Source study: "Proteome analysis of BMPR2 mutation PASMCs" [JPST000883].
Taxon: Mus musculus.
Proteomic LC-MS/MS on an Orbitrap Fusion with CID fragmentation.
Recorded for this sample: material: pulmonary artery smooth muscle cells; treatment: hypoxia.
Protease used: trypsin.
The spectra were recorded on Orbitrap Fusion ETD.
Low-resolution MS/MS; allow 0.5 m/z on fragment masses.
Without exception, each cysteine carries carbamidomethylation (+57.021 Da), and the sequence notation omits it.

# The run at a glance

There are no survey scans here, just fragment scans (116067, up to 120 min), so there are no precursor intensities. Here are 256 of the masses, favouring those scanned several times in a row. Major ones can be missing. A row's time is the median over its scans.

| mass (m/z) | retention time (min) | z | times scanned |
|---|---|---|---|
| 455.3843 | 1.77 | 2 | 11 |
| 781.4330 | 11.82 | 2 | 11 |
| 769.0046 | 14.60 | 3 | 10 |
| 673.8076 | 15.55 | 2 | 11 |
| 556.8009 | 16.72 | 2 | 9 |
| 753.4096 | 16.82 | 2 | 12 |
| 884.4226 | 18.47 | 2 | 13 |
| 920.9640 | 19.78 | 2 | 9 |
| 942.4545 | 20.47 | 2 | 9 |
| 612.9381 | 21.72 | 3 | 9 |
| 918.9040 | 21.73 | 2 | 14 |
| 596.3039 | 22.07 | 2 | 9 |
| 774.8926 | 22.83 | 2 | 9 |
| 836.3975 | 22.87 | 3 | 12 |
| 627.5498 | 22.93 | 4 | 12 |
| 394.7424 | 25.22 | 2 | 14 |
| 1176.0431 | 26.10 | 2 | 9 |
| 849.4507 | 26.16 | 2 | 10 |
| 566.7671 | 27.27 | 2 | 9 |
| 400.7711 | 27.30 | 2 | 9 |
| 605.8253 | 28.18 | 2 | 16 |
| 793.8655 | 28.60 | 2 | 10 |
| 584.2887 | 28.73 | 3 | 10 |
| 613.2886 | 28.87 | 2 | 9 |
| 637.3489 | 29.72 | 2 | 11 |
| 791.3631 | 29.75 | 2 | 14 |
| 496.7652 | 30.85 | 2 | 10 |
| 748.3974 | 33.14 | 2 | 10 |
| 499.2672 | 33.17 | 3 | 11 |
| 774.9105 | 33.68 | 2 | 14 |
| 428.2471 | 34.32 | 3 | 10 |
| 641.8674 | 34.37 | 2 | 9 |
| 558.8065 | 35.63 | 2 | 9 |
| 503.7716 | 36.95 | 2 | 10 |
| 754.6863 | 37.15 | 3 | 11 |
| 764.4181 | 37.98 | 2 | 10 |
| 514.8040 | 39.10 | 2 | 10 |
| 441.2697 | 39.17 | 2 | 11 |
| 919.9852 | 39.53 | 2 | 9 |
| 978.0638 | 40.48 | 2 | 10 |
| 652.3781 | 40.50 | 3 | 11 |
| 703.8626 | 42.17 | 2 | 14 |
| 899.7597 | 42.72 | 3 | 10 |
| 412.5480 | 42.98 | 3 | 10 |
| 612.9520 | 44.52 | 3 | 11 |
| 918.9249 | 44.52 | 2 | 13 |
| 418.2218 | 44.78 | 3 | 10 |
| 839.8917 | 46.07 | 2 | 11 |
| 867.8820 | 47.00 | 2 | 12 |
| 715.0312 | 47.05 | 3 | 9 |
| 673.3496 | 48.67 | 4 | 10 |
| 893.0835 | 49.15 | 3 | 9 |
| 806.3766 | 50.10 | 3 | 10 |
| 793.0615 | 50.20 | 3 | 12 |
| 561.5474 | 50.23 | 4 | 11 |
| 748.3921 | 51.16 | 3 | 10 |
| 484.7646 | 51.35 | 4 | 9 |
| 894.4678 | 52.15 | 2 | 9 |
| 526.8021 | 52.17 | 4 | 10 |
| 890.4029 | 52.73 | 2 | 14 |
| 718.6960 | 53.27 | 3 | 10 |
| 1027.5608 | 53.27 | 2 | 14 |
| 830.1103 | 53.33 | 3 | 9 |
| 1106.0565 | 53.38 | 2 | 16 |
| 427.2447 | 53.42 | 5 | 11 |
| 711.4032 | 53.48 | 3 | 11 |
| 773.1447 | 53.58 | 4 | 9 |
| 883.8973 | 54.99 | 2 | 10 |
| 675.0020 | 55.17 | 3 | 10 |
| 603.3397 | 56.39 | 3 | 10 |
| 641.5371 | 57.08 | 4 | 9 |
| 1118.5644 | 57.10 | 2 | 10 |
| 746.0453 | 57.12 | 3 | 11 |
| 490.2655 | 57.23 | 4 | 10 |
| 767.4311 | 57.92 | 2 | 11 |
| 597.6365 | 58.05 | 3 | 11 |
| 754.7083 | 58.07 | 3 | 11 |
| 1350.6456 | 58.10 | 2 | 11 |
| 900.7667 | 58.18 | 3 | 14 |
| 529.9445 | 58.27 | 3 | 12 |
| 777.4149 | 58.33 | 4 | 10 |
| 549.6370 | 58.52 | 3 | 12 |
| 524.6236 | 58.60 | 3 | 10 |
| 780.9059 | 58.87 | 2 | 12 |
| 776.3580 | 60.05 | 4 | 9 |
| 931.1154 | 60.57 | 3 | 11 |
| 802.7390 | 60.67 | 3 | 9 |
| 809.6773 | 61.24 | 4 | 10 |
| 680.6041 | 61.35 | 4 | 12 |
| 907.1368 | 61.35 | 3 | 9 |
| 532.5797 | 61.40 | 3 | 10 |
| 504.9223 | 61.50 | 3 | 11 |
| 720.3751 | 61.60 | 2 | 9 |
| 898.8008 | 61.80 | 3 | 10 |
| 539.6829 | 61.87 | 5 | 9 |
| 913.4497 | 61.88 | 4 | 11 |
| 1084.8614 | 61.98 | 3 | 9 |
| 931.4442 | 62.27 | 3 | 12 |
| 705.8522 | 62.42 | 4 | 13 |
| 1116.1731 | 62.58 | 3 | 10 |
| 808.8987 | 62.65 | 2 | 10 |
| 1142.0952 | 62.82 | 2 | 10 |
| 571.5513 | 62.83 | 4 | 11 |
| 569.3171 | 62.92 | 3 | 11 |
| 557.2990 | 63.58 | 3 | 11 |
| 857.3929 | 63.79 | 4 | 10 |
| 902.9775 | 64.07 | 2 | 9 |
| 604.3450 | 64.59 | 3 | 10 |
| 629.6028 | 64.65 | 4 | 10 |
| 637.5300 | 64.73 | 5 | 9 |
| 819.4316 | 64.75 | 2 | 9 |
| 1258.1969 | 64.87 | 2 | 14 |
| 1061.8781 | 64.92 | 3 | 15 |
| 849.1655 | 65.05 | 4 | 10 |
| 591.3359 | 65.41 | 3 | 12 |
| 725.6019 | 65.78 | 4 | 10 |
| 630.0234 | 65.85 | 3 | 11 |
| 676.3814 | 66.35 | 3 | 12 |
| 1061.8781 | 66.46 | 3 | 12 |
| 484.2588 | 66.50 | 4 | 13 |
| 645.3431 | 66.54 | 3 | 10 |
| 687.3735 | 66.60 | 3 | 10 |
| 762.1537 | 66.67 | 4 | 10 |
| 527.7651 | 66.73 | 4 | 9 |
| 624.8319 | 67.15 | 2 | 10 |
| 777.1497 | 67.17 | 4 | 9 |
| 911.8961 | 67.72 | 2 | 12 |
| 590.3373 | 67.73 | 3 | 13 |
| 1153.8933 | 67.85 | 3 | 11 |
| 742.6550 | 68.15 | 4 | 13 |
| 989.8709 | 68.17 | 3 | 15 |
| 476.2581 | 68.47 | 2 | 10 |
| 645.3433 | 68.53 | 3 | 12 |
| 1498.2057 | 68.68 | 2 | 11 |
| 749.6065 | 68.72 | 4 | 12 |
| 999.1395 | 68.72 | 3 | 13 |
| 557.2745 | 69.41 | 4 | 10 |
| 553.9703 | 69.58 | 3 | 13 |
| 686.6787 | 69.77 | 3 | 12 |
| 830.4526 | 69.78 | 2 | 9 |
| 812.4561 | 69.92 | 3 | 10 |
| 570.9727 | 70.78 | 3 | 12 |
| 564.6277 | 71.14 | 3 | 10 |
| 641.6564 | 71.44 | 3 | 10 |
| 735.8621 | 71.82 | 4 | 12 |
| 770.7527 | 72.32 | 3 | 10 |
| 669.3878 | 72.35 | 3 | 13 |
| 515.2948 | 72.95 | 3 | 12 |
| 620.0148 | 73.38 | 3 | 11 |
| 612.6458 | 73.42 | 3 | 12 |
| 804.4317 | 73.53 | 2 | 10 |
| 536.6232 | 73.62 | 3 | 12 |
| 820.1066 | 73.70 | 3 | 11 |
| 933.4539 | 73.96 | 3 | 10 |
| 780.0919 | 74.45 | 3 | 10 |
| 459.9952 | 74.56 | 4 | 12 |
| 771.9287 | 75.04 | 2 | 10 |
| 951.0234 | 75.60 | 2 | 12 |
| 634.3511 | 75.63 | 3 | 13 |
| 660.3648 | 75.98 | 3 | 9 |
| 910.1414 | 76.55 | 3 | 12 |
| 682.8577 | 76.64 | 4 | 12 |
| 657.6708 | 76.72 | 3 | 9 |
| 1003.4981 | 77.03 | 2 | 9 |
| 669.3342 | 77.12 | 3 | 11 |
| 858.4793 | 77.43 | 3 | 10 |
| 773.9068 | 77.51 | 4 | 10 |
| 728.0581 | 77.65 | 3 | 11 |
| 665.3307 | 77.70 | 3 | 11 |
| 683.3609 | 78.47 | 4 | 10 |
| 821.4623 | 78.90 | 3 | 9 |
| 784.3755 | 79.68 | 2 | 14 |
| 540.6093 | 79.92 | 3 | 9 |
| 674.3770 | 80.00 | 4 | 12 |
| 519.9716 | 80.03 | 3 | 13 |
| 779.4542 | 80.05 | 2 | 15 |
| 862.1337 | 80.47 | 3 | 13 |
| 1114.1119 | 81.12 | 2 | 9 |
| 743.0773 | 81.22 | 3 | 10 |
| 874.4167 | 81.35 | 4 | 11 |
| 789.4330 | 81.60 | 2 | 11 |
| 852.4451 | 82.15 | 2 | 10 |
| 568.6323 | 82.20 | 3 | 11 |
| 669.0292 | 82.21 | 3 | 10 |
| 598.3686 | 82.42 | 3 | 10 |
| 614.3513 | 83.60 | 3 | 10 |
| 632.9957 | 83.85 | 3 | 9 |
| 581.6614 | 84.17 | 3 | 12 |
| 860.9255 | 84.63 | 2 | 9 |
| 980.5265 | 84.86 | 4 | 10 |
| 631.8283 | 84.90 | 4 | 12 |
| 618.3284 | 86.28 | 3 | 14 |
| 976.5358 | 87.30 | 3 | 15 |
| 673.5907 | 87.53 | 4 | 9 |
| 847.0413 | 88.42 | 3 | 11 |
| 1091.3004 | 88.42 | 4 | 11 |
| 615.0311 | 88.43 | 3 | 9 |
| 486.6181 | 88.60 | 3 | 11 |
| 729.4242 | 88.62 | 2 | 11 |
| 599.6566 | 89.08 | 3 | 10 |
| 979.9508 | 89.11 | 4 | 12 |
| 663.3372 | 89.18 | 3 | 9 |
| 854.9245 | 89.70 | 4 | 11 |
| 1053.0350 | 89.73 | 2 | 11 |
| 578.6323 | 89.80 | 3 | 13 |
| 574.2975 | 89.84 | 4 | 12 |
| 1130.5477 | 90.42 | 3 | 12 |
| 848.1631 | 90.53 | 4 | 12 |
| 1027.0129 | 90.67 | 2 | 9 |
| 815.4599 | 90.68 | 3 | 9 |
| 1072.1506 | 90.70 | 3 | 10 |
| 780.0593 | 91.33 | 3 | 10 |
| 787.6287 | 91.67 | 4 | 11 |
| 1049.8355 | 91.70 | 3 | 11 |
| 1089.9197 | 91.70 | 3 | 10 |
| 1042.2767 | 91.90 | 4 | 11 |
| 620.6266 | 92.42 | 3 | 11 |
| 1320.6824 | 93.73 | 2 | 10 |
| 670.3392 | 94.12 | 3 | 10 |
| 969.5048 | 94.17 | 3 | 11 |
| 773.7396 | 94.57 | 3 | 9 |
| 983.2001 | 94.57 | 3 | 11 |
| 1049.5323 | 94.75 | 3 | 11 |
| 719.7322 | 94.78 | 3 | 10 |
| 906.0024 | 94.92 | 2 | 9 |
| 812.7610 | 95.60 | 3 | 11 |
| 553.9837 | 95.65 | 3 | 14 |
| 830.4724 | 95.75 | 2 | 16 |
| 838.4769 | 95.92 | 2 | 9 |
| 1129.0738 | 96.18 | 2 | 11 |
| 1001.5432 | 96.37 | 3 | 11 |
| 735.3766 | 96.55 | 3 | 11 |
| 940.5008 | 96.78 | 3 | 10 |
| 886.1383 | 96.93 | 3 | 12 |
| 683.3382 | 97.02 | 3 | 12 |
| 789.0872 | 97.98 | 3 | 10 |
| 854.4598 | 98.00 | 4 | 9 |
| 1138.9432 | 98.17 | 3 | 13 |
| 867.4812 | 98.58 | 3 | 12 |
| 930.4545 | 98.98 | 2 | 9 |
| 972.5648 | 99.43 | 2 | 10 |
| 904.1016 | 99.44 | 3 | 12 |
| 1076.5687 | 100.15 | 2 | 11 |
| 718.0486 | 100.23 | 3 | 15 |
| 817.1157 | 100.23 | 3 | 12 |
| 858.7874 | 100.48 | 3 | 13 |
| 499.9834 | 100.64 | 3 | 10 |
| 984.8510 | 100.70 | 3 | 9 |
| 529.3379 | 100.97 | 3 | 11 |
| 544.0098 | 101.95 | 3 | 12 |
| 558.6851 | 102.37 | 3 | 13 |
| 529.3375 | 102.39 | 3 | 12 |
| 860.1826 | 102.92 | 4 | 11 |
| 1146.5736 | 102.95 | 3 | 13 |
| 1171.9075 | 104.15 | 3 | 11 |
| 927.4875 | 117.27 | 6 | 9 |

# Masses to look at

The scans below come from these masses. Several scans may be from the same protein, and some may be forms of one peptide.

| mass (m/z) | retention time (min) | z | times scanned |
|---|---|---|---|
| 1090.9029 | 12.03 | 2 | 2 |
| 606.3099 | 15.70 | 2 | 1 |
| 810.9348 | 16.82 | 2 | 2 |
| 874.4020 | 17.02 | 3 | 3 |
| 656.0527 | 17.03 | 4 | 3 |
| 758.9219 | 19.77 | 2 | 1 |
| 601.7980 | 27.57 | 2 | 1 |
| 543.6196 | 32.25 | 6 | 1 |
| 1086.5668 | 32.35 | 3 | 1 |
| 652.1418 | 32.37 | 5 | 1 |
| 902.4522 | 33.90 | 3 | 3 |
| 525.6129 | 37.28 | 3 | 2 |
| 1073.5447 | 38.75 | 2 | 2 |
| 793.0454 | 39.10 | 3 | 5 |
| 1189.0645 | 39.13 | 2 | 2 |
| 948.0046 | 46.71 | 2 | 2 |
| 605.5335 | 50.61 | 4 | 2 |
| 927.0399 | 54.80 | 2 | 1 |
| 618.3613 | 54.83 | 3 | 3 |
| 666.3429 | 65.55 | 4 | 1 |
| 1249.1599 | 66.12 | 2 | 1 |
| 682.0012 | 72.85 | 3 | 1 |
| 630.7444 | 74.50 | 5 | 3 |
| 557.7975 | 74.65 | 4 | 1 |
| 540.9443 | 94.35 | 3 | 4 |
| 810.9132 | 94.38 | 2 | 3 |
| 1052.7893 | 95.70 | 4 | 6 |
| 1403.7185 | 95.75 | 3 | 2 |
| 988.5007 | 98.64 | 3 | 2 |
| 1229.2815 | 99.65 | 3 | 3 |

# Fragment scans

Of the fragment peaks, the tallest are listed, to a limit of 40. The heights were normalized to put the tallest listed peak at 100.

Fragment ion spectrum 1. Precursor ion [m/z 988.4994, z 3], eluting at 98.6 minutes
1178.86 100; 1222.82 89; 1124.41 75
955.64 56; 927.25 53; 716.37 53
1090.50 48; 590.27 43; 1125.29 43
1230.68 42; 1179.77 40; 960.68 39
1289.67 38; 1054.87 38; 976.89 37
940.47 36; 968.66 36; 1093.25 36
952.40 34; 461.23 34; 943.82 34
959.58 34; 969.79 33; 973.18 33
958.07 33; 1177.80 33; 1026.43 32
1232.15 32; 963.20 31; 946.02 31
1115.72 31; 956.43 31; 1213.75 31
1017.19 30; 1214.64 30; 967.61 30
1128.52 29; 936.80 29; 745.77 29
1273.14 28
Annotation: -
Assignment: not identified

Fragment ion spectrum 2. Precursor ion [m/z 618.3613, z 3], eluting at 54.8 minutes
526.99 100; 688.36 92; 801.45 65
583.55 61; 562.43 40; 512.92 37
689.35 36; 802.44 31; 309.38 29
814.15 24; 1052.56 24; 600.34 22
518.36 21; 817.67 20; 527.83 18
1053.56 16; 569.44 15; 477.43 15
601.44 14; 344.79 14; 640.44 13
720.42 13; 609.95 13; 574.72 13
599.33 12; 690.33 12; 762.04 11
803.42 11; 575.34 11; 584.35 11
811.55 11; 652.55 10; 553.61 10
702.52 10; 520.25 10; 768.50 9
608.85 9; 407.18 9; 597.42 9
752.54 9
Annotation: 526.99 -> b9 2+ | 688.36 -> y6 | 801.45 -> y7 | 583.55 -> b10 2+ | 689.35 -> y6 13C | 802.44 -> y7 13C | 309.38 -> y5 2+ | 814.15 -> y14 2+ | 1052.56 -> b9 | 600.34 -> y5-NH3 | 1053.56 -> b9 13C | 477.43 -> b8 2+ | 344.79 -> y6 2+ | 609.95 -> b11-H2O 2+ | 599.33 -> y5-H2O | 520.25 -> y4 | 407.18 -> y3 | 597.42 -> b5
Assignment: LLIEQNKNVIAPLMTR
Match confidence: very high, 99%
From: Procollagen-lysine,2-oxoglutarate 5-dioxygenase 1 (Plod1, Q9R0E2)

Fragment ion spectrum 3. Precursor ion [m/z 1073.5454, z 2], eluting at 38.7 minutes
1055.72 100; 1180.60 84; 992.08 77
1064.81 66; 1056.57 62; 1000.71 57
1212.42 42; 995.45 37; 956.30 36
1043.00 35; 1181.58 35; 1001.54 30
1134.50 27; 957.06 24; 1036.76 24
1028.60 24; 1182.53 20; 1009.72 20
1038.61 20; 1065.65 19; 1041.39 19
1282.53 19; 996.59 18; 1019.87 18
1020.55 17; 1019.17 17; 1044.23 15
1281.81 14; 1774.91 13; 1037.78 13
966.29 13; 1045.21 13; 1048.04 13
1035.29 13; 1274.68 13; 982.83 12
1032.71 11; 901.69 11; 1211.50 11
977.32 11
Annotation: 1064.81 -> p-H2O 2+ | 1000.71 -> b17 2+ or y17-H2O 2+ | 995.45 -> y8 | 1134.50 -> b10-NH3 | 1009.72 -> y17 2+ | 996.59 -> y8 13C | 1774.91 -> b15-NH3 | 966.29 -> y16 2+ | 901.69 -> y15 2+
Assignment: QSEGLTKEYDRLLEEHAK
Match confidence: high, 90%
From: B-cell receptor-associated protein 31 (Bcap31, Q61335)

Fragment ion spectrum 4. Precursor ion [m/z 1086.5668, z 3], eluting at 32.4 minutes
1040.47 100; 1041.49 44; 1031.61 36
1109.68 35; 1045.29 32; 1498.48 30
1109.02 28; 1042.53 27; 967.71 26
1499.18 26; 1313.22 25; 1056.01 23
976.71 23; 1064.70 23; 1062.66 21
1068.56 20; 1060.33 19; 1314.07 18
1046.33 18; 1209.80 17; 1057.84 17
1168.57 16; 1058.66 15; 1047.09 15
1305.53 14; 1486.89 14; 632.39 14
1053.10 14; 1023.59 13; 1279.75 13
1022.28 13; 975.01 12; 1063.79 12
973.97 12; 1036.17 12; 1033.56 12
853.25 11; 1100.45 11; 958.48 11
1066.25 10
Annotation: 1040.47 -> y10 | 1041.49 -> y10 13C | 1031.61 -> y19 2+ | 1045.29 -> b18 2+ | 1498.48 -> b27 2+ | 1109.02 -> b19 2+ | 1313.22 -> b23 2+ | 976.71 -> b17 2+ | 1168.57 -> y11 | 1305.53 -> y12 | 1486.89 -> y27 2+ | 632.39 -> y6 | 1036.17 -> b18-H2O 2+
Assignment: KRPEVTEPEEVASEEKLHKPPVDVGVDSR picked at isotope +1
Match confidence: high, 90%
From: Monocarboxylate transporter 4 (Slc16a3, P57787)

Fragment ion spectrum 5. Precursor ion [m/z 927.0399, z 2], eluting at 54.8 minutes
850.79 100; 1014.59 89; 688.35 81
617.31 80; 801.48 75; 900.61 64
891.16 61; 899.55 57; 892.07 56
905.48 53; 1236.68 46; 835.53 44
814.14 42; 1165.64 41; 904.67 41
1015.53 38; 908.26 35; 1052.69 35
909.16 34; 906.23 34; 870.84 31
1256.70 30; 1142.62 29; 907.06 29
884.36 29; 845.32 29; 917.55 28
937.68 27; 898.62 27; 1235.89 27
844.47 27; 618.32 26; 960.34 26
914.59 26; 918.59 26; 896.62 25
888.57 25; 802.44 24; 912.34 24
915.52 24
The same neutral mass as scan 2, in a different charge state and at about the same time. Shared peaks include that scan's b9, y6, y7 and y14 2+.
Annotation: 1014.59 -> y9 | 688.35 -> y6 | 617.31 -> y5 | 801.48 -> y7 | 900.61 -> y8 | 1236.68 -> b11 | 814.14 -> y14 2+ | 1165.64 -> b10 | 1015.53 -> y9 13C | 1052.69 -> b9 | 1256.70 -> y11 | 1142.62 -> y10 | 618.32 -> y5 13C | 802.44 -> y7 13C
Assignment: LLIEQNKNVIAPLMTR
Match confidence: very high, 99%
From: Procollagen-lysine,2-oxoglutarate 5-dioxygenase 1 (Plod1, Q9R0E2)

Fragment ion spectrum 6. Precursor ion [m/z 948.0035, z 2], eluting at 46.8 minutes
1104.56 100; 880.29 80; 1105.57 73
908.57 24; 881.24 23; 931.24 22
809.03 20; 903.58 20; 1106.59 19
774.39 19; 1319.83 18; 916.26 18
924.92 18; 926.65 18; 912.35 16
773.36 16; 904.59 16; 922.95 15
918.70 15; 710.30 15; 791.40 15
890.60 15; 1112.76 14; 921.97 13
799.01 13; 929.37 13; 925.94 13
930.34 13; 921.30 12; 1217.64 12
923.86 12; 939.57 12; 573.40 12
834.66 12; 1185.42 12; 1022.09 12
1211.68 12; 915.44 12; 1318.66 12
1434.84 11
Annotation: 1104.56 -> y11 | 1105.57 -> y11 13C | 908.57 -> y9 | 774.39 -> b7-NH3 | 773.36 -> b7-H2O | 710.30 -> y7 | 791.40 -> b7 | 799.01 -> y15 2+ | 1217.64 -> y12 | 573.40 -> y6 | 834.66 -> y16 2+ | 1318.66 -> y13
Assignment: NLAYDTLPVVVHGNGPTK
Match confidence: very high, 99%
From: Procollagen-lysine,2-oxoglutarate 5-dioxygenase 1 (Plod1, Q9R0E2)

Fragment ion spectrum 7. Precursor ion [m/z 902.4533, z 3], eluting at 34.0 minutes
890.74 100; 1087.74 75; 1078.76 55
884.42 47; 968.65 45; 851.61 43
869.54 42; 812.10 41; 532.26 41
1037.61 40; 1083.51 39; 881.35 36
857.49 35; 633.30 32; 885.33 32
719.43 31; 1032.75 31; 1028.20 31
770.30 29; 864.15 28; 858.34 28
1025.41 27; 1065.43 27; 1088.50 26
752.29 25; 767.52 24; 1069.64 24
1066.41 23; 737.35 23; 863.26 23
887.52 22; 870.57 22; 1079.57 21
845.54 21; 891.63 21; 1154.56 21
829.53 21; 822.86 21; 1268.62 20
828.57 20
Annotation: 1087.74 -> b19 2+ | 968.65 -> b17 2+ or y9 | 869.54 -> b15 2+ or y8 | 812.10 -> y15 2+ | 532.26 -> y5 | 1083.51 -> b9 | 633.30 -> y6 | 719.43 -> b12 2+ | 1032.75 -> y19 2+ | 1028.20 -> b18-H2O 2+ | 770.30 -> y7 | 1065.43 -> b9-H2O | 767.52 -> b13-H2O 2+ | 1066.41 -> b9-H2O 13C | 737.35 -> b6-H2O | 1154.56 -> y11 | 1268.62 -> y12
Assignment: EVEHFLKAEPEKNGEVVHTPETSV
Match confidence: high, 90%
From: Monocarboxylate transporter 4 (Slc16a3, P57787)

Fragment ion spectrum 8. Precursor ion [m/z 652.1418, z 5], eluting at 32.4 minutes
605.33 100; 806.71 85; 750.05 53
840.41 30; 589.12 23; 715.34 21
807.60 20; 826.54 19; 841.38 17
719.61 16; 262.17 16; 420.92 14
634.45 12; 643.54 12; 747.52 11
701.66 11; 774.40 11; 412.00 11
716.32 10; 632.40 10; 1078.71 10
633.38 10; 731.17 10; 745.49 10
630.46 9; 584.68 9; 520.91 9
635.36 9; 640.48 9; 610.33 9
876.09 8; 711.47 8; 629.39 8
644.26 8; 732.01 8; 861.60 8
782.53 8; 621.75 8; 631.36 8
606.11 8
Annotation: 806.71 -> y22 3+ | 840.41 -> b7 | 841.38 -> b7 13C | 262.17 -> y2 | 420.92 -> b7 2+ | 747.52 -> y7 | 774.40 -> y14 2+ or y21 3+ | 632.40 -> y6 | 731.17 -> y20 3+ | 520.91 -> y10 2+ | 610.33 -> b5 | 876.09 -> b23 3+ | 711.47 -> b6 | 782.53 -> b14-H2O 2+
Assignment: KRPEVTEPEEVASEEKLHKPPVDVGVDSR
Match confidence: high, 90%
From: Monocarboxylate transporter 4 (Slc16a3, P57787)

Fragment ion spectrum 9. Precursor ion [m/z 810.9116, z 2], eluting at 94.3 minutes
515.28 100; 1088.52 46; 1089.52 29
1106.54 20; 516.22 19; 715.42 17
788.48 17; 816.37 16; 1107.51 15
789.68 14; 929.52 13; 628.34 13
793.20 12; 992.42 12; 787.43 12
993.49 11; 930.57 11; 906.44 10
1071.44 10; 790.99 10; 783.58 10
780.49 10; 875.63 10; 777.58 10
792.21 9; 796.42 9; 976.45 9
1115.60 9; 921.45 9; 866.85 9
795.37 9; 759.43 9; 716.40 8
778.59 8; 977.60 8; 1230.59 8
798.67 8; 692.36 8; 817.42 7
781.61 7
Annotation: 515.28 -> y4 | 1088.52 -> b9-H2O | 1106.54 -> b9 | 516.22 -> y4 13C | 715.42 -> y6 | 816.37 -> y7 | 1107.51 -> b9 13C | 929.52 -> y8 | 628.34 -> y5 | 787.43 -> b6-H2O | 906.44 -> b7 | 976.45 -> b8-NH3 | 1115.60 -> y9 | 716.40 -> y6 13C | 1230.59 -> y10 | 692.36 -> b5 | 817.42 -> y7 13C
Assignment: NYLDWLTSIPWGR
Match confidence: very high, 99%
From: Lon protease homolog, mitochondrial (Lonp1, Q8CGK3)

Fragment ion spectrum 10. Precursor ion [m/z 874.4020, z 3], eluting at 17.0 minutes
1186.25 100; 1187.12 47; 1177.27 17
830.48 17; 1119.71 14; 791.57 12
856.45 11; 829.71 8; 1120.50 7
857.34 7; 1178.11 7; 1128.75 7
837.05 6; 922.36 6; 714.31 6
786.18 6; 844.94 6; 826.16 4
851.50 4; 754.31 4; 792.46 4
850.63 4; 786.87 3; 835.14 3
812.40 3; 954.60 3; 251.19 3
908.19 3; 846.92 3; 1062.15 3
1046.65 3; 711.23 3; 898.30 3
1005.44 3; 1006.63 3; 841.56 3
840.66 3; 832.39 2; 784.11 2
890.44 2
Annotation: 1186.25 -> y22 2+ | 1177.27 -> y22-H2O 2+ | 830.48 -> b23 3+ | 922.36 -> b8 | 714.31 -> y7 | 850.63 -> y16 2+ | 812.40 -> b14 2+ | 954.60 -> b17 2+ | 251.19 -> b2 | 908.19 -> y17 2+
Assignment: LHPESKDDKHGSYENAVHSGALDD
Match confidence: high, 90%
From: T-complex protein 1 subunit alpha (Tcp1, P11983)

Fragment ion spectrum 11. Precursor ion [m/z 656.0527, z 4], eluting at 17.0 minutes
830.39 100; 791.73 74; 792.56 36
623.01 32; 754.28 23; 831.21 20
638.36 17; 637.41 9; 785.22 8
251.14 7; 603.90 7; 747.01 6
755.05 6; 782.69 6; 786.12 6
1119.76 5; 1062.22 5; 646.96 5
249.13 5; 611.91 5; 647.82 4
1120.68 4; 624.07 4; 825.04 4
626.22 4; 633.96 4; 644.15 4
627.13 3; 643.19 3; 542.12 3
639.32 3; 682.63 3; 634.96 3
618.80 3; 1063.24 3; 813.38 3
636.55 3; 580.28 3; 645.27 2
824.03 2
Annotation: 830.39 -> b23 3+ | 791.73 -> b22 3+ | 623.01 -> b11 2+ | 754.28 -> b21 3+ | 638.36 -> y18-H2O 3+ or y18-NH3 3+ | 785.22 -> y22-H2O 3+ | 251.14 -> b2 | 249.13 -> y2 | 813.38 -> y8
Assignment: LHPESKDDKHGSYENAVHSGALDD
Match confidence: very high, 98%
From: T-complex protein 1 subunit alpha (Tcp1, P11983)

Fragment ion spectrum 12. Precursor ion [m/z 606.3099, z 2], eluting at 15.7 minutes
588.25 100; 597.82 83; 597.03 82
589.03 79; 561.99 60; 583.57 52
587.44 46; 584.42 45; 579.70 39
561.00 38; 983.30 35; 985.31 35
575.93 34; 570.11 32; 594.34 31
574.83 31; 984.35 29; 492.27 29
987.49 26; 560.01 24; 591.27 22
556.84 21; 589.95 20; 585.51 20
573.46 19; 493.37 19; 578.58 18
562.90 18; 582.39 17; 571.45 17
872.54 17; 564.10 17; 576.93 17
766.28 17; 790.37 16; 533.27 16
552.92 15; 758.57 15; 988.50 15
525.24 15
Annotation: 597.03 -> p-H2O 2+ | 987.49 -> y9 | 872.54 -> y8 | 766.28 -> b7 | 758.57 -> y7 | 988.50 -> y9 13C | 525.24 -> b5
Assignment: SHDNAQLITGR
Match confidence: very high, 99%
From: Disintegrin and metalloproteinase domain-containing protein 19 (Adam19, O35674)

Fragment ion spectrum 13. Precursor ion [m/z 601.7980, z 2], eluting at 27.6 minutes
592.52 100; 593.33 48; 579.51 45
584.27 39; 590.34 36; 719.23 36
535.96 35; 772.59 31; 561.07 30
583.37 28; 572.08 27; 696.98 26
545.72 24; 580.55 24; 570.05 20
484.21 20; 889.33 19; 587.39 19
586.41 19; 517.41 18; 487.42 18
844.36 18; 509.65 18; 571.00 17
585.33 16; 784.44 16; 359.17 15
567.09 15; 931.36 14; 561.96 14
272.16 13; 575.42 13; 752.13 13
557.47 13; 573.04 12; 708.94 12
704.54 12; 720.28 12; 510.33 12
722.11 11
Annotation: 592.52 -> p-H2O 2+ | 590.34 -> y5 | 719.23 -> y6 | 484.21 -> b5 | 889.33 -> y8 | 844.36 -> b8 | 509.65 -> y9 2+ | 359.17 -> y3 | 931.36 -> b9 | 272.16 -> y2 | 720.28 -> y6 13C
Assignment: ALEGIECASPR
Match confidence: very high, 99%
From: TM2 domain-containing protein 2 (Tm2d2, Q8R0I4)

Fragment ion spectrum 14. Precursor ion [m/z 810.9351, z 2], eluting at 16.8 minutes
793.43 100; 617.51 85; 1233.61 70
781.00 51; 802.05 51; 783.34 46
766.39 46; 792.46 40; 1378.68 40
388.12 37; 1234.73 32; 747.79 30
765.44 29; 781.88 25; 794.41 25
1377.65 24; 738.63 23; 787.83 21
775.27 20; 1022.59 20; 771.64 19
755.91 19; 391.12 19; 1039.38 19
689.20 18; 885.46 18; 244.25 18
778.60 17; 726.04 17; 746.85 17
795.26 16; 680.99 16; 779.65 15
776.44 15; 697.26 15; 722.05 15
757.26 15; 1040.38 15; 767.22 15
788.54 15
Annotation: 617.51 -> y11 2+ | 1233.61 -> y11 | 802.05 -> p-H2O 2+ | 388.12 -> b4 | 1234.73 -> y11 13C | 1377.65 -> b13 | 1022.59 -> y9 | 1039.38 -> b9 | 885.46 -> y8 | 244.25 -> y2 | 1040.38 -> b9 13C
Assignment: SGKDPNHFRPAGLPK
Match confidence: very high, 99%
From: Serum amyloid A-3 protein (Saa3, P04918)

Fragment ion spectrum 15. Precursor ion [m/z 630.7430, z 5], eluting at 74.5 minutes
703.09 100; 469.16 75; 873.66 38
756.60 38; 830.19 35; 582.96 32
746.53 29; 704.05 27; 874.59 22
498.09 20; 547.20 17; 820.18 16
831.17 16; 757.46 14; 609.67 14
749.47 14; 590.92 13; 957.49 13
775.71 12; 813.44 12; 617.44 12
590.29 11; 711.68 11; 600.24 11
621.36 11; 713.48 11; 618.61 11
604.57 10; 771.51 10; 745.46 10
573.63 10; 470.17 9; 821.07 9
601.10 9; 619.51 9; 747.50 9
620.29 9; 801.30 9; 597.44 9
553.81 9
Annotation: 873.66 -> y16 2+ | 582.96 -> y16 3+
Assignment: VCLPGIQNEFFVLVKVAQEAAKVAEAYR
Match confidence: high, 90%
From: Rhophilin-2 (Rhpn2, Q8BWR8)

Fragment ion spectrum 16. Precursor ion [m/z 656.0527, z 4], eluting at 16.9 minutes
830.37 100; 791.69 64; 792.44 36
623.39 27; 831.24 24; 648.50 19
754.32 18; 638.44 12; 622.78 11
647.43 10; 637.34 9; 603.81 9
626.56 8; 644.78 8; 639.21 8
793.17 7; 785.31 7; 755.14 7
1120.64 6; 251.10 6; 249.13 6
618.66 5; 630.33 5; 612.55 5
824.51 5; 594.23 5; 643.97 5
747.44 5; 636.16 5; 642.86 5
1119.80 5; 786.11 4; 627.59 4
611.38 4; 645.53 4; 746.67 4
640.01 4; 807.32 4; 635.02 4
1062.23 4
Same precursor as scan 11 and at about the same time. Recurring here: that scan's b2, b11 2+, b21 3+, b23 3+ and y2.
Annotation: 830.37 -> b23 3+ | 754.32 -> b21 3+ | 622.78 -> b11 2+ | 603.81 -> b16 3+ | 251.10 -> b2 | 249.13 -> y2 | 807.32 -> b7
Assignment: LHPESKDDKHGSYENAVHSGALDD
Match confidence: very high, 99%
From: T-complex protein 1 subunit alpha (Tcp1, P11983)

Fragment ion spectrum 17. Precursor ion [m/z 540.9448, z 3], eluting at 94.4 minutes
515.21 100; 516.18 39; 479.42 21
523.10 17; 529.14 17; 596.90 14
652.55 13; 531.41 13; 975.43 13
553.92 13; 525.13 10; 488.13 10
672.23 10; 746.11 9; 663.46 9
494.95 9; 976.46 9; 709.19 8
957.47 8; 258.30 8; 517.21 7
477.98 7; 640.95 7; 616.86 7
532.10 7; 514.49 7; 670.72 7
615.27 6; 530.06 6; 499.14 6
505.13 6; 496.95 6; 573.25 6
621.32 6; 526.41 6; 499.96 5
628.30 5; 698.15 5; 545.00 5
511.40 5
Annotation: 515.21 -> y4 | 516.18 -> y4 13C | 975.43 -> b8-H2O | 553.92 -> b9 2+ | 488.13 -> b4-H2O or b8-H2O 2+ | 672.23 -> y11 2+ | 663.46 -> y11-H2O 2+ | 976.46 -> b8-H2O 13C | 258.30 -> y4 2+ | 628.30 -> y5 | 545.00 -> b9-H2O 2+
Assignment: NYLDWLTSIPWGR
Match confidence: high, 90%
From: Lon protease homolog, mitochondrial (Lonp1, Q8CGK3)

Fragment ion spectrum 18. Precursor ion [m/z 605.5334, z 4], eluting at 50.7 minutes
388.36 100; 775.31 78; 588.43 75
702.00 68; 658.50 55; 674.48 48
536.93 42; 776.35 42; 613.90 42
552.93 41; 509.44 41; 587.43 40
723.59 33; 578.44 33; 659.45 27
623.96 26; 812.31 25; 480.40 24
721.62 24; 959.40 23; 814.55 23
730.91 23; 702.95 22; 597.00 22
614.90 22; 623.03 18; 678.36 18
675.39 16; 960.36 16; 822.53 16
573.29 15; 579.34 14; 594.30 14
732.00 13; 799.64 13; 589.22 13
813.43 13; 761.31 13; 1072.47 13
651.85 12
Annotation: 388.36 -> y6 2+ | 775.31 -> y6 | 588.43 -> y11 2+ | 702.00 -> b13 2+ | 658.50 -> b12 2+ | 674.48 -> y13 2+ | 536.93 -> b9 2+ | 776.35 -> y6 13C | 552.93 -> y10 2+ | 509.44 -> y9 2+ | 587.43 -> b10 2+ | 623.96 -> y12 2+ | 812.31 -> b7 | 480.40 -> b8 2+ | 959.40 -> b8 | 623.03 -> b11 2+ | 678.36 -> y5 | 813.43 -> b7 13C | 1072.47 -> b9
Assignment: [+42.0106]-MNHTSQAFITAASGGQPPNYER
Match confidence: high, 90%
From: Interferon-induced transmembrane protein 3 (Ifitm3, Q9CQW9)

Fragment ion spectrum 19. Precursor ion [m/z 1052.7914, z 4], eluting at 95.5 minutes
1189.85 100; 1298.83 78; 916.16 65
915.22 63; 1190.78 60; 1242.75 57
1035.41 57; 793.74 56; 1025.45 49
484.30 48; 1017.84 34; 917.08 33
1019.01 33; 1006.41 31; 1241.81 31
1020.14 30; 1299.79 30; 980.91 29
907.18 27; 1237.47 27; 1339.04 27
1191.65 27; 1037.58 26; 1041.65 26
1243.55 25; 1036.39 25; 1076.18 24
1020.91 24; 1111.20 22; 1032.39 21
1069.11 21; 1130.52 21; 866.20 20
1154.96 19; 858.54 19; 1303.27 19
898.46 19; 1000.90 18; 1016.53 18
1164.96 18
Annotation: 915.22 -> b16 2+ | 484.30 -> y4 | 1241.81 -> b22 2+ | 1111.20 -> b20-H2O 2+ | 858.54 -> b15 2+ | 898.46 -> y10
Assignment: IPTFPQLLTDGHYMTLPLSLDQLPCEDLTGGSGGVPVLR
Match confidence: low, 60%
From: Uroplakin 3B (Upk3b, A0A0R4J0S8), if the peptide is right

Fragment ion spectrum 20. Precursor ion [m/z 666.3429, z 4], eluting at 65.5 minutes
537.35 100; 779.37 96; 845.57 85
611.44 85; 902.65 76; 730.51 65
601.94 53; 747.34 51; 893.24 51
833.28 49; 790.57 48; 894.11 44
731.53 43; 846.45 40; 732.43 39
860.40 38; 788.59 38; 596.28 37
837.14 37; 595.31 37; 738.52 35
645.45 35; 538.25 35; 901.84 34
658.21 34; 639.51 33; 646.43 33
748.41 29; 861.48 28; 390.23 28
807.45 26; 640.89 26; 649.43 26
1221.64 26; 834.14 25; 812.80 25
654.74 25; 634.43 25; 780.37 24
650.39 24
Annotation: 845.57 -> y15 2+ | 611.44 -> y6-H2O | 601.94 -> y16 3+ | 747.34 -> b6 | 860.40 -> b7 | 788.59 -> y14 2+ | 901.84 -> y16 2+ | 639.51 -> y17 3+ | 748.41 -> b6 13C | 634.43 -> b5
Assignment: YINENLIINTDELGRDCLINAAK
Match confidence: high, 90%
From: T-complex protein 1 subunit alpha (Tcp1, P11983)

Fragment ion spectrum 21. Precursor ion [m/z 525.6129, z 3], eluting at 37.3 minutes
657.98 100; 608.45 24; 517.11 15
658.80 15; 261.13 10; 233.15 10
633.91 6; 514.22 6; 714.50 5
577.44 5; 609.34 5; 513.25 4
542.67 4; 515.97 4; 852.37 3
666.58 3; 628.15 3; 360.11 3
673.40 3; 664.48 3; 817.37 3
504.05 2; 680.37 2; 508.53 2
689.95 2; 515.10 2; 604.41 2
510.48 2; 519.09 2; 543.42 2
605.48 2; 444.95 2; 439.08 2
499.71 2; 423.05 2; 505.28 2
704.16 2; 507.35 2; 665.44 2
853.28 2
Annotation: 657.98 -> y13 2+ | 608.45 -> y12 2+ | 261.13 -> b2 | 233.15 -> a2 | 714.50 -> y14 2+ | 542.67 -> y11 2+ | 673.40 -> y6 | 664.48 -> b13 2+
Assignment: FLVMDAAGPPKAETK
Match confidence: high, 90%
From: Uroplakin 3B (Upk3b, A0A0R4J0S8)

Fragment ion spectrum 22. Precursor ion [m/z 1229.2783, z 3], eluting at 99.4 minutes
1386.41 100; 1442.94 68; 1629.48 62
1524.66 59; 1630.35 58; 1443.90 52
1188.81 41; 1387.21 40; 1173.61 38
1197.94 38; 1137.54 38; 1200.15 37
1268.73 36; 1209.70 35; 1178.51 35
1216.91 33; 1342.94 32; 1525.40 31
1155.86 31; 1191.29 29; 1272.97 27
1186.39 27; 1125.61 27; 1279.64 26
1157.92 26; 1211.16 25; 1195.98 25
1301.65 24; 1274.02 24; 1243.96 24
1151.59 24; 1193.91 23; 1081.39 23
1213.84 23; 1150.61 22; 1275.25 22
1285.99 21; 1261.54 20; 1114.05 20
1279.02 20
Annotation: 1386.41 -> y26 2+ | 1442.94 -> y27 2+ | 1629.48 -> y30 2+ | 1524.66 -> y28 2+ | 1173.61 -> y10 | 1342.94 -> y25 2+ | 1155.86 -> y21 2+ | 1191.29 -> y22 2+ | 1301.65 -> y11
Assignment: VVDN[+0.9840]PIYLSDMGAALTGAESHELQDVLEETNILK
Match confidence: low, 40%
Other candidates: VVDNPIYLSDMGAALTGAESHELQ[+0.9840]DVLEETNILK (very low, 15%); VVDNPIYLSDMGAALTGAESHELQDVLEETNILK picked at isotope +1 (very low, 5%)
From: Lon protease homolog, mitochondrial (Lonp1, Q8CGK3), if the peptide is right

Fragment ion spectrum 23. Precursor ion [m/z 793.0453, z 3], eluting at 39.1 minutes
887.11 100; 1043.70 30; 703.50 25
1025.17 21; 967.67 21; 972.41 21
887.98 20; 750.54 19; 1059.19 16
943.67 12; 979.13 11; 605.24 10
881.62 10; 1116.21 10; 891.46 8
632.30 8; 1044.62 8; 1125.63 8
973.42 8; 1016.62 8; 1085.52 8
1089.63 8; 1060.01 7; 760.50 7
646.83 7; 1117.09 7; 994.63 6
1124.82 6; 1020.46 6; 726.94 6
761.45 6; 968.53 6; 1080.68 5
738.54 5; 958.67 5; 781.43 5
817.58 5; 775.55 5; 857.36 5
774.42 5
Annotation: 703.50 -> y12 2+ | 1025.17 -> y18 2+ | 967.67 -> y17 2+ | 972.41 -> b10 | 750.54 -> y20 3+ | 1059.19 -> b20 2+ | 881.62 -> y15 2+ | 1116.21 -> b21 2+ or y20-H2O 2+ | 891.46 -> y7 | 632.30 -> y5 | 973.42 -> b10 13C | 1085.52 -> b11 | 1089.63 -> y19 2+ | 760.50 -> y6 | 646.83 -> y11 2+ | 994.63 -> b19 2+ | 1020.46 -> y8 | 817.58 -> y14 2+ | 857.36 -> b9
Assignment: GAAEDGDKLDIGNTEMKLEENK
Match confidence: very high, 99%
From: B-cell receptor-associated protein 31 (Bcap31, Q61335)

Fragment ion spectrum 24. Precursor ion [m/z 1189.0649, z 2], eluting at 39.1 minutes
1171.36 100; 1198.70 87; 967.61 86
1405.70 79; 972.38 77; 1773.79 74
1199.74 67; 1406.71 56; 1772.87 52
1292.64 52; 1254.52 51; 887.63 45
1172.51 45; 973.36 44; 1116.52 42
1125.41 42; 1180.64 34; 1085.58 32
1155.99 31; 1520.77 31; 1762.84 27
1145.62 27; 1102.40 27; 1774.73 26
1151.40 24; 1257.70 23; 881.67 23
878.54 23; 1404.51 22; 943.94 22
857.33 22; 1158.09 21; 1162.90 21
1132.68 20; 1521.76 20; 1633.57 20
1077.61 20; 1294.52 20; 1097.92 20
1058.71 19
The same neutral mass as scan 23, at another charge and at about the same time. Shared peaks include scan 23's b9, b10, b11, y15 2+ and y17 2+.
Annotation: 967.61 -> y17 2+ | 1405.70 -> y12 | 972.38 -> b10 | 1406.71 -> y12 13C | 1292.64 -> y11 | 973.36 -> b10 13C | 1085.58 -> b11 | 1520.77 -> y13 | 881.67 -> y15 2+ | 857.33 -> b9 | 1521.76 -> y13 13C
Assignment: GAAEDGDKLDIGNTEMKLEENK
Match confidence: high, 90%
From: B-cell receptor-associated protein 31 (Bcap31, Q61335)

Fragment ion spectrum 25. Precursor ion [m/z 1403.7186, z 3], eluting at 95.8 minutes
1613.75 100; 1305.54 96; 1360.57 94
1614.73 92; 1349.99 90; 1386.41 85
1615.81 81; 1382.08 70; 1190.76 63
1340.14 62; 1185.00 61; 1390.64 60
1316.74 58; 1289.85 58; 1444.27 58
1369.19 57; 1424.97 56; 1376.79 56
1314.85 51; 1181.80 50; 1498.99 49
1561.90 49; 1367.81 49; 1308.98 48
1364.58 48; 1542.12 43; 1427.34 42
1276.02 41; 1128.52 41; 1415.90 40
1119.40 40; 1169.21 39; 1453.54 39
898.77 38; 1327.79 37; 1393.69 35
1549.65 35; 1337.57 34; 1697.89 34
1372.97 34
Annotation: -
Assignment: unassigned

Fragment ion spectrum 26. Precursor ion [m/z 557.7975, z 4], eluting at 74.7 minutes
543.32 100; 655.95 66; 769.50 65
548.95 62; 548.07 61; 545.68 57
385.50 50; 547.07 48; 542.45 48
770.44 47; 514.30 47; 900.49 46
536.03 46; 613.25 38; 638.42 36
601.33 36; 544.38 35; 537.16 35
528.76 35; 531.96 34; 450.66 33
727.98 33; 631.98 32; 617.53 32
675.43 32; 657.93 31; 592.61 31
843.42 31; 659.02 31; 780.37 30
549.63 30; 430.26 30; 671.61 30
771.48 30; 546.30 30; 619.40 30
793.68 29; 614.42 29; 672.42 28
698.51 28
Annotation: 543.32 -> y5 | 514.30 -> b9 2+ | 601.33 -> y13 2+ | 544.38 -> y5 13C | 657.93 -> y14 2+ | 843.42 -> b17 2+ | 430.26 -> y4 or b4 | 671.61 -> y7
Assignment: GKEDPWNSITSGALTGAILAAR
Match confidence: high, 90%
From: Mitochondrial import inner membrane translocase subunit Tim17-A (Timm17a, Q9Z0V8)

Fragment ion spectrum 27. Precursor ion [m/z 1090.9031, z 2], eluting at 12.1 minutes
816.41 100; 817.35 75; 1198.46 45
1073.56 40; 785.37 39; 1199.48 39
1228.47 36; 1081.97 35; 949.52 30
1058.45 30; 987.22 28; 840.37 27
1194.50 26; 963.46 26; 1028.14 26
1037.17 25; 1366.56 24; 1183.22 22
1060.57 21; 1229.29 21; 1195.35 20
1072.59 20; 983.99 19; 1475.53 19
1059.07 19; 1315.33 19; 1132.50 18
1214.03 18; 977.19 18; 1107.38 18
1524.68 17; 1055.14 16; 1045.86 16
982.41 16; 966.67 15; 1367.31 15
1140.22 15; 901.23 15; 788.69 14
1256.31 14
Annotation: 785.37 -> y6 | 1081.97 -> p-H2O 2+ | 1058.45 -> y9 | 987.22 -> y8 | 1194.50 -> b10 | 1195.35 -> b10 13C | 1475.53 -> y12 | 1315.33 -> y11 | 1524.68 -> b13
Assignment: CSQGCICKEASDKCSCCA
Match confidence: high, 90%
From: Metallothionein-2 (Mt2, P02798)

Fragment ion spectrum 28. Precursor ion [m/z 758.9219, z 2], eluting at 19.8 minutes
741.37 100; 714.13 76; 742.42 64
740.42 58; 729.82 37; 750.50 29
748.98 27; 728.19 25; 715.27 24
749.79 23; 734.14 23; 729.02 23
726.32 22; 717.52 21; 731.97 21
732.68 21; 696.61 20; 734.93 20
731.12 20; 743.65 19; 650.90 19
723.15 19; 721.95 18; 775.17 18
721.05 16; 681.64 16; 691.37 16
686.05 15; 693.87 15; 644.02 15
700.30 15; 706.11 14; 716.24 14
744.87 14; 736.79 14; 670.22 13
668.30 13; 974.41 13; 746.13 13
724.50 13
Annotation: -
Assignment: KQGGITSEQAAVISK
Match confidence: low, 60%
From: COMM domain-containing protein 1 (Commd1, Q8K4M5), if the peptide is right

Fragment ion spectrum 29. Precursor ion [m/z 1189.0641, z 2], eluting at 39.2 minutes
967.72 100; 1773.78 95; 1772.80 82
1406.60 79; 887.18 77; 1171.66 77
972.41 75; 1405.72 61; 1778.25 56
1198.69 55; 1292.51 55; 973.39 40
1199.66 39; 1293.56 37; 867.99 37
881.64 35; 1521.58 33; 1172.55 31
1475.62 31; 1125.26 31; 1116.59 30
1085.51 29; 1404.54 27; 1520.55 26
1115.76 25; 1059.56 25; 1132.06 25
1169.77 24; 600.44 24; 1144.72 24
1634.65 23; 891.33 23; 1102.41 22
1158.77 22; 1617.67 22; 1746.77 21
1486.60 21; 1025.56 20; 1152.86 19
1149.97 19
The same neutral mass as scan 23, at another charge and at about the same time. Recurring here: that scan's b10, b11, y7, y15 2+ and y17 2+.
Annotation: 967.72 -> y17 2+ | 972.41 -> b10 | 1405.72 -> y12 | 1292.51 -> y11 | 973.39 -> b10 13C | 1293.56 -> y11 13C | 881.64 -> y15 2+ | 1125.26 -> y20 2+ | 1085.51 -> b11 | 1520.55 -> y13 | 891.33 -> y7 | 1617.67 -> b16 | 1486.60 -> b15
Assignment: GAAEDGDKLDIGNTEMKLEENK
Match confidence: high, 90%
From: B-cell receptor-associated protein 31 (Bcap31, Q61335)

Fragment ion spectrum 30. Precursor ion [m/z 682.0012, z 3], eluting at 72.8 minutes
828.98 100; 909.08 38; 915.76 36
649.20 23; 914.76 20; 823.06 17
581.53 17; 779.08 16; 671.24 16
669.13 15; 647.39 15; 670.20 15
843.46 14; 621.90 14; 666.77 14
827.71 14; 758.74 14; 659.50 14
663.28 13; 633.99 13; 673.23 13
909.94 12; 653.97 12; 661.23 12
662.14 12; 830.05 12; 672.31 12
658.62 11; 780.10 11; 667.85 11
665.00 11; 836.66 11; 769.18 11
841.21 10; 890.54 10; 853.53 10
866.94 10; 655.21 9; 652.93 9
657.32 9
Annotation: -
Assignment: no confident match

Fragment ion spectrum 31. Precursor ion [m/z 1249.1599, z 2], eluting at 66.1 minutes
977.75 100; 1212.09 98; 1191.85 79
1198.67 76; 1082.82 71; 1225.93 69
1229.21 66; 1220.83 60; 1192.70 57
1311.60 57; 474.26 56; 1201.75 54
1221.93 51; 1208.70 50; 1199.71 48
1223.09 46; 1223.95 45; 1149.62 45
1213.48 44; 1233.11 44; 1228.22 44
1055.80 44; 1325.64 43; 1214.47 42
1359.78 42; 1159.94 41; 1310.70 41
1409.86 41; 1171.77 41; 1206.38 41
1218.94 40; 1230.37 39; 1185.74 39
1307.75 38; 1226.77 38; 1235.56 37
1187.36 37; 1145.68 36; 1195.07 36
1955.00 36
Annotation: 977.75 -> y18 2+ | 1191.85 -> y22 2+ | 1198.67 -> y11 | 1082.82 -> y20 2+ | 1311.60 -> y12 | 474.26 -> y4 | 1199.71 -> y11 13C
Assignment: DMSPLPESEVTLGKDVVILPETK
Match confidence: high, 90%
From: Microtubule-associated protein 4 (Map4, P27546)

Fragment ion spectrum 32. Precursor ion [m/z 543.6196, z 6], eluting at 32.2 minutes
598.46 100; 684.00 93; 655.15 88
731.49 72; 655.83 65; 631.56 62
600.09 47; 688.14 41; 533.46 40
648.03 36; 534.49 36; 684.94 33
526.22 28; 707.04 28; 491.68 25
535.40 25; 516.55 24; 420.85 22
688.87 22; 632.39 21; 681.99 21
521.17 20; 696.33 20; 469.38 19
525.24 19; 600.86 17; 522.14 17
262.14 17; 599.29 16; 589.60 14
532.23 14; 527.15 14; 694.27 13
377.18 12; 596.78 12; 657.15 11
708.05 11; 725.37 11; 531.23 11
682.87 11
The same neutral mass as scan 8, in a different charge state and at about the same time. The peaks in common include that scan's b7 2+, y2 and y20 3+.
Annotation: 598.46 -> b10 2+ | 655.15 -> y18 3+ | 731.49 -> y20 3+ | 631.56 -> y17 3+ | 688.14 -> y19 3+ | 533.46 -> y5 | 648.03 -> b11 2+ | 516.55 -> y14 3+ | 420.85 -> b7 2+ | 469.38 -> b8 2+ | 262.14 -> y2 | 377.18 -> y3
Assignment: KRPEVTEPEEVASEEKLHKPPVDVGVDSR
Match confidence: high, 90%
From: Monocarboxylate transporter 4 (Slc16a3, P57787)

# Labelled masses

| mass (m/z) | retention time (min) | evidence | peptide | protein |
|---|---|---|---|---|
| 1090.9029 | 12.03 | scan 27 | CSQGCICKEASDKCSCCA | Mt2 |
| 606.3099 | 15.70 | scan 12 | SHDNAQLITGR | Adam19 |
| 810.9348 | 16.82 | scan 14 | SGKDPNHFRPAGLPK | Saa3 |
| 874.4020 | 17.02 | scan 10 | LHPESKDDKHGSYENAVHSGALDD | Tcp1 |
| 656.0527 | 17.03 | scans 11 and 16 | LHPESKDDKHGSYENAVHSGALDD | Tcp1 |
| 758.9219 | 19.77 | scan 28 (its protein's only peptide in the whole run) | KQGGITSEQAAVISK (uncertain) | Commd1, if the peptide is right (rests on one peptide) |
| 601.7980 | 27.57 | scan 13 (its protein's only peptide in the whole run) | ALEGIECASPR | Tm2d2 (rests on one peptide) |
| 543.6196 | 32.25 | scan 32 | KRPEVTEPEEVASEEKLHKPPVDVGVDSR | Slc16a3 |
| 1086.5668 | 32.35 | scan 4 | KRPEVTEPEEVASEEKLHKPPVDVGVDSR picked at isotope +1 | Slc16a3 |
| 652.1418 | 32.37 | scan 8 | KRPEVTEPEEVASEEKLHKPPVDVGVDSR | Slc16a3 |
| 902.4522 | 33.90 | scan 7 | EVEHFLKAEPEKNGEVVHTPETSV | Slc16a3 |
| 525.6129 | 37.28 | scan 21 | FLVMDAAGPPKAETK | Upk3b |
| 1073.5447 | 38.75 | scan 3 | QSEGLTKEYDRLLEEHAK | Bcap31 |
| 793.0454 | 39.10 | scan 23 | GAAEDGDKLDIGNTEMKLEENK | Bcap31 |
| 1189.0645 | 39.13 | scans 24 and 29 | GAAEDGDKLDIGNTEMKLEENK | Bcap31 |
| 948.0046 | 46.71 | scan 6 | NLAYDTLPVVVHGNGPTK | Plod1 |
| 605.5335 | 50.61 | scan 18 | [+42.0106]-MNHTSQAFITAASGGQPPNYER | Ifitm3 |
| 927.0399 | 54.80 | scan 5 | LLIEQNKNVIAPLMTR | Plod1 |
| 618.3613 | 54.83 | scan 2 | LLIEQNKNVIAPLMTR | Plod1 |
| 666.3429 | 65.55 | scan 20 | YINENLIINTDELGRDCLINAAK | Tcp1 |
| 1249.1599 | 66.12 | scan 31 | DMSPLPESEVTLGKDVVILPETK | Map4 |
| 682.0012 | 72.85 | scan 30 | no label | - |
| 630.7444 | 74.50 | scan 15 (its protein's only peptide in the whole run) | VCLPGIQNEFFVLVKVAQEAAKVAEAYR | Rhpn2 (rests on one peptide) |
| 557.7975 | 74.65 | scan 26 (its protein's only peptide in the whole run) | GKEDPWNSITSGALTGAILAAR | Timm17a (rests on one peptide) |
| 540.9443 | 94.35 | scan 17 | NYLDWLTSIPWGR | Lonp1 |
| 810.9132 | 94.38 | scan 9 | NYLDWLTSIPWGR | Lonp1 |
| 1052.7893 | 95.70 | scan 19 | IPTFPQLLTDGHYMTLPLSLDQLPCEDLTGGSGGVPVLR (uncertain) | Upk3b, if the peptide is right |
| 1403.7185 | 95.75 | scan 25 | no label | - |
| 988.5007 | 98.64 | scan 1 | no label | - |
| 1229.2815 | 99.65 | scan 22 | VVDN[+0.9840]PIYLSDMGAALTGAESHELQDVLEETNILK (only a guess) | Lonp1, if the peptide is right |

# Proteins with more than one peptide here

- Scans 2, 5 and 6: 2 peptides of Procollagen-lysine,2-oxoglutarate 5-dioxygenase 1 (Plod1, Q9R0E2). These scans cover residues 231-248 and 396-411 of its 728 residues.
- Scans 3, 23, 24 and 29: 2 peptides of B-cell receptor-associated protein 31 (Bcap31, Q61335). These scans cover residues 160-181 and 214-231 of its 245 residues.
- Scans 4, 7, 8 and 32: 2 peptides of Monocarboxylate transporter 4 (Slc16a3, P57787). These scans cover residues 418-470 of its 470 residues.
- Scans 10, 11, 16 and 20: 2 peptides of T-complex protein 1 subunit alpha (Tcp1, P11983). These scans cover residues 131-153 and 533-556 of its 556 residues.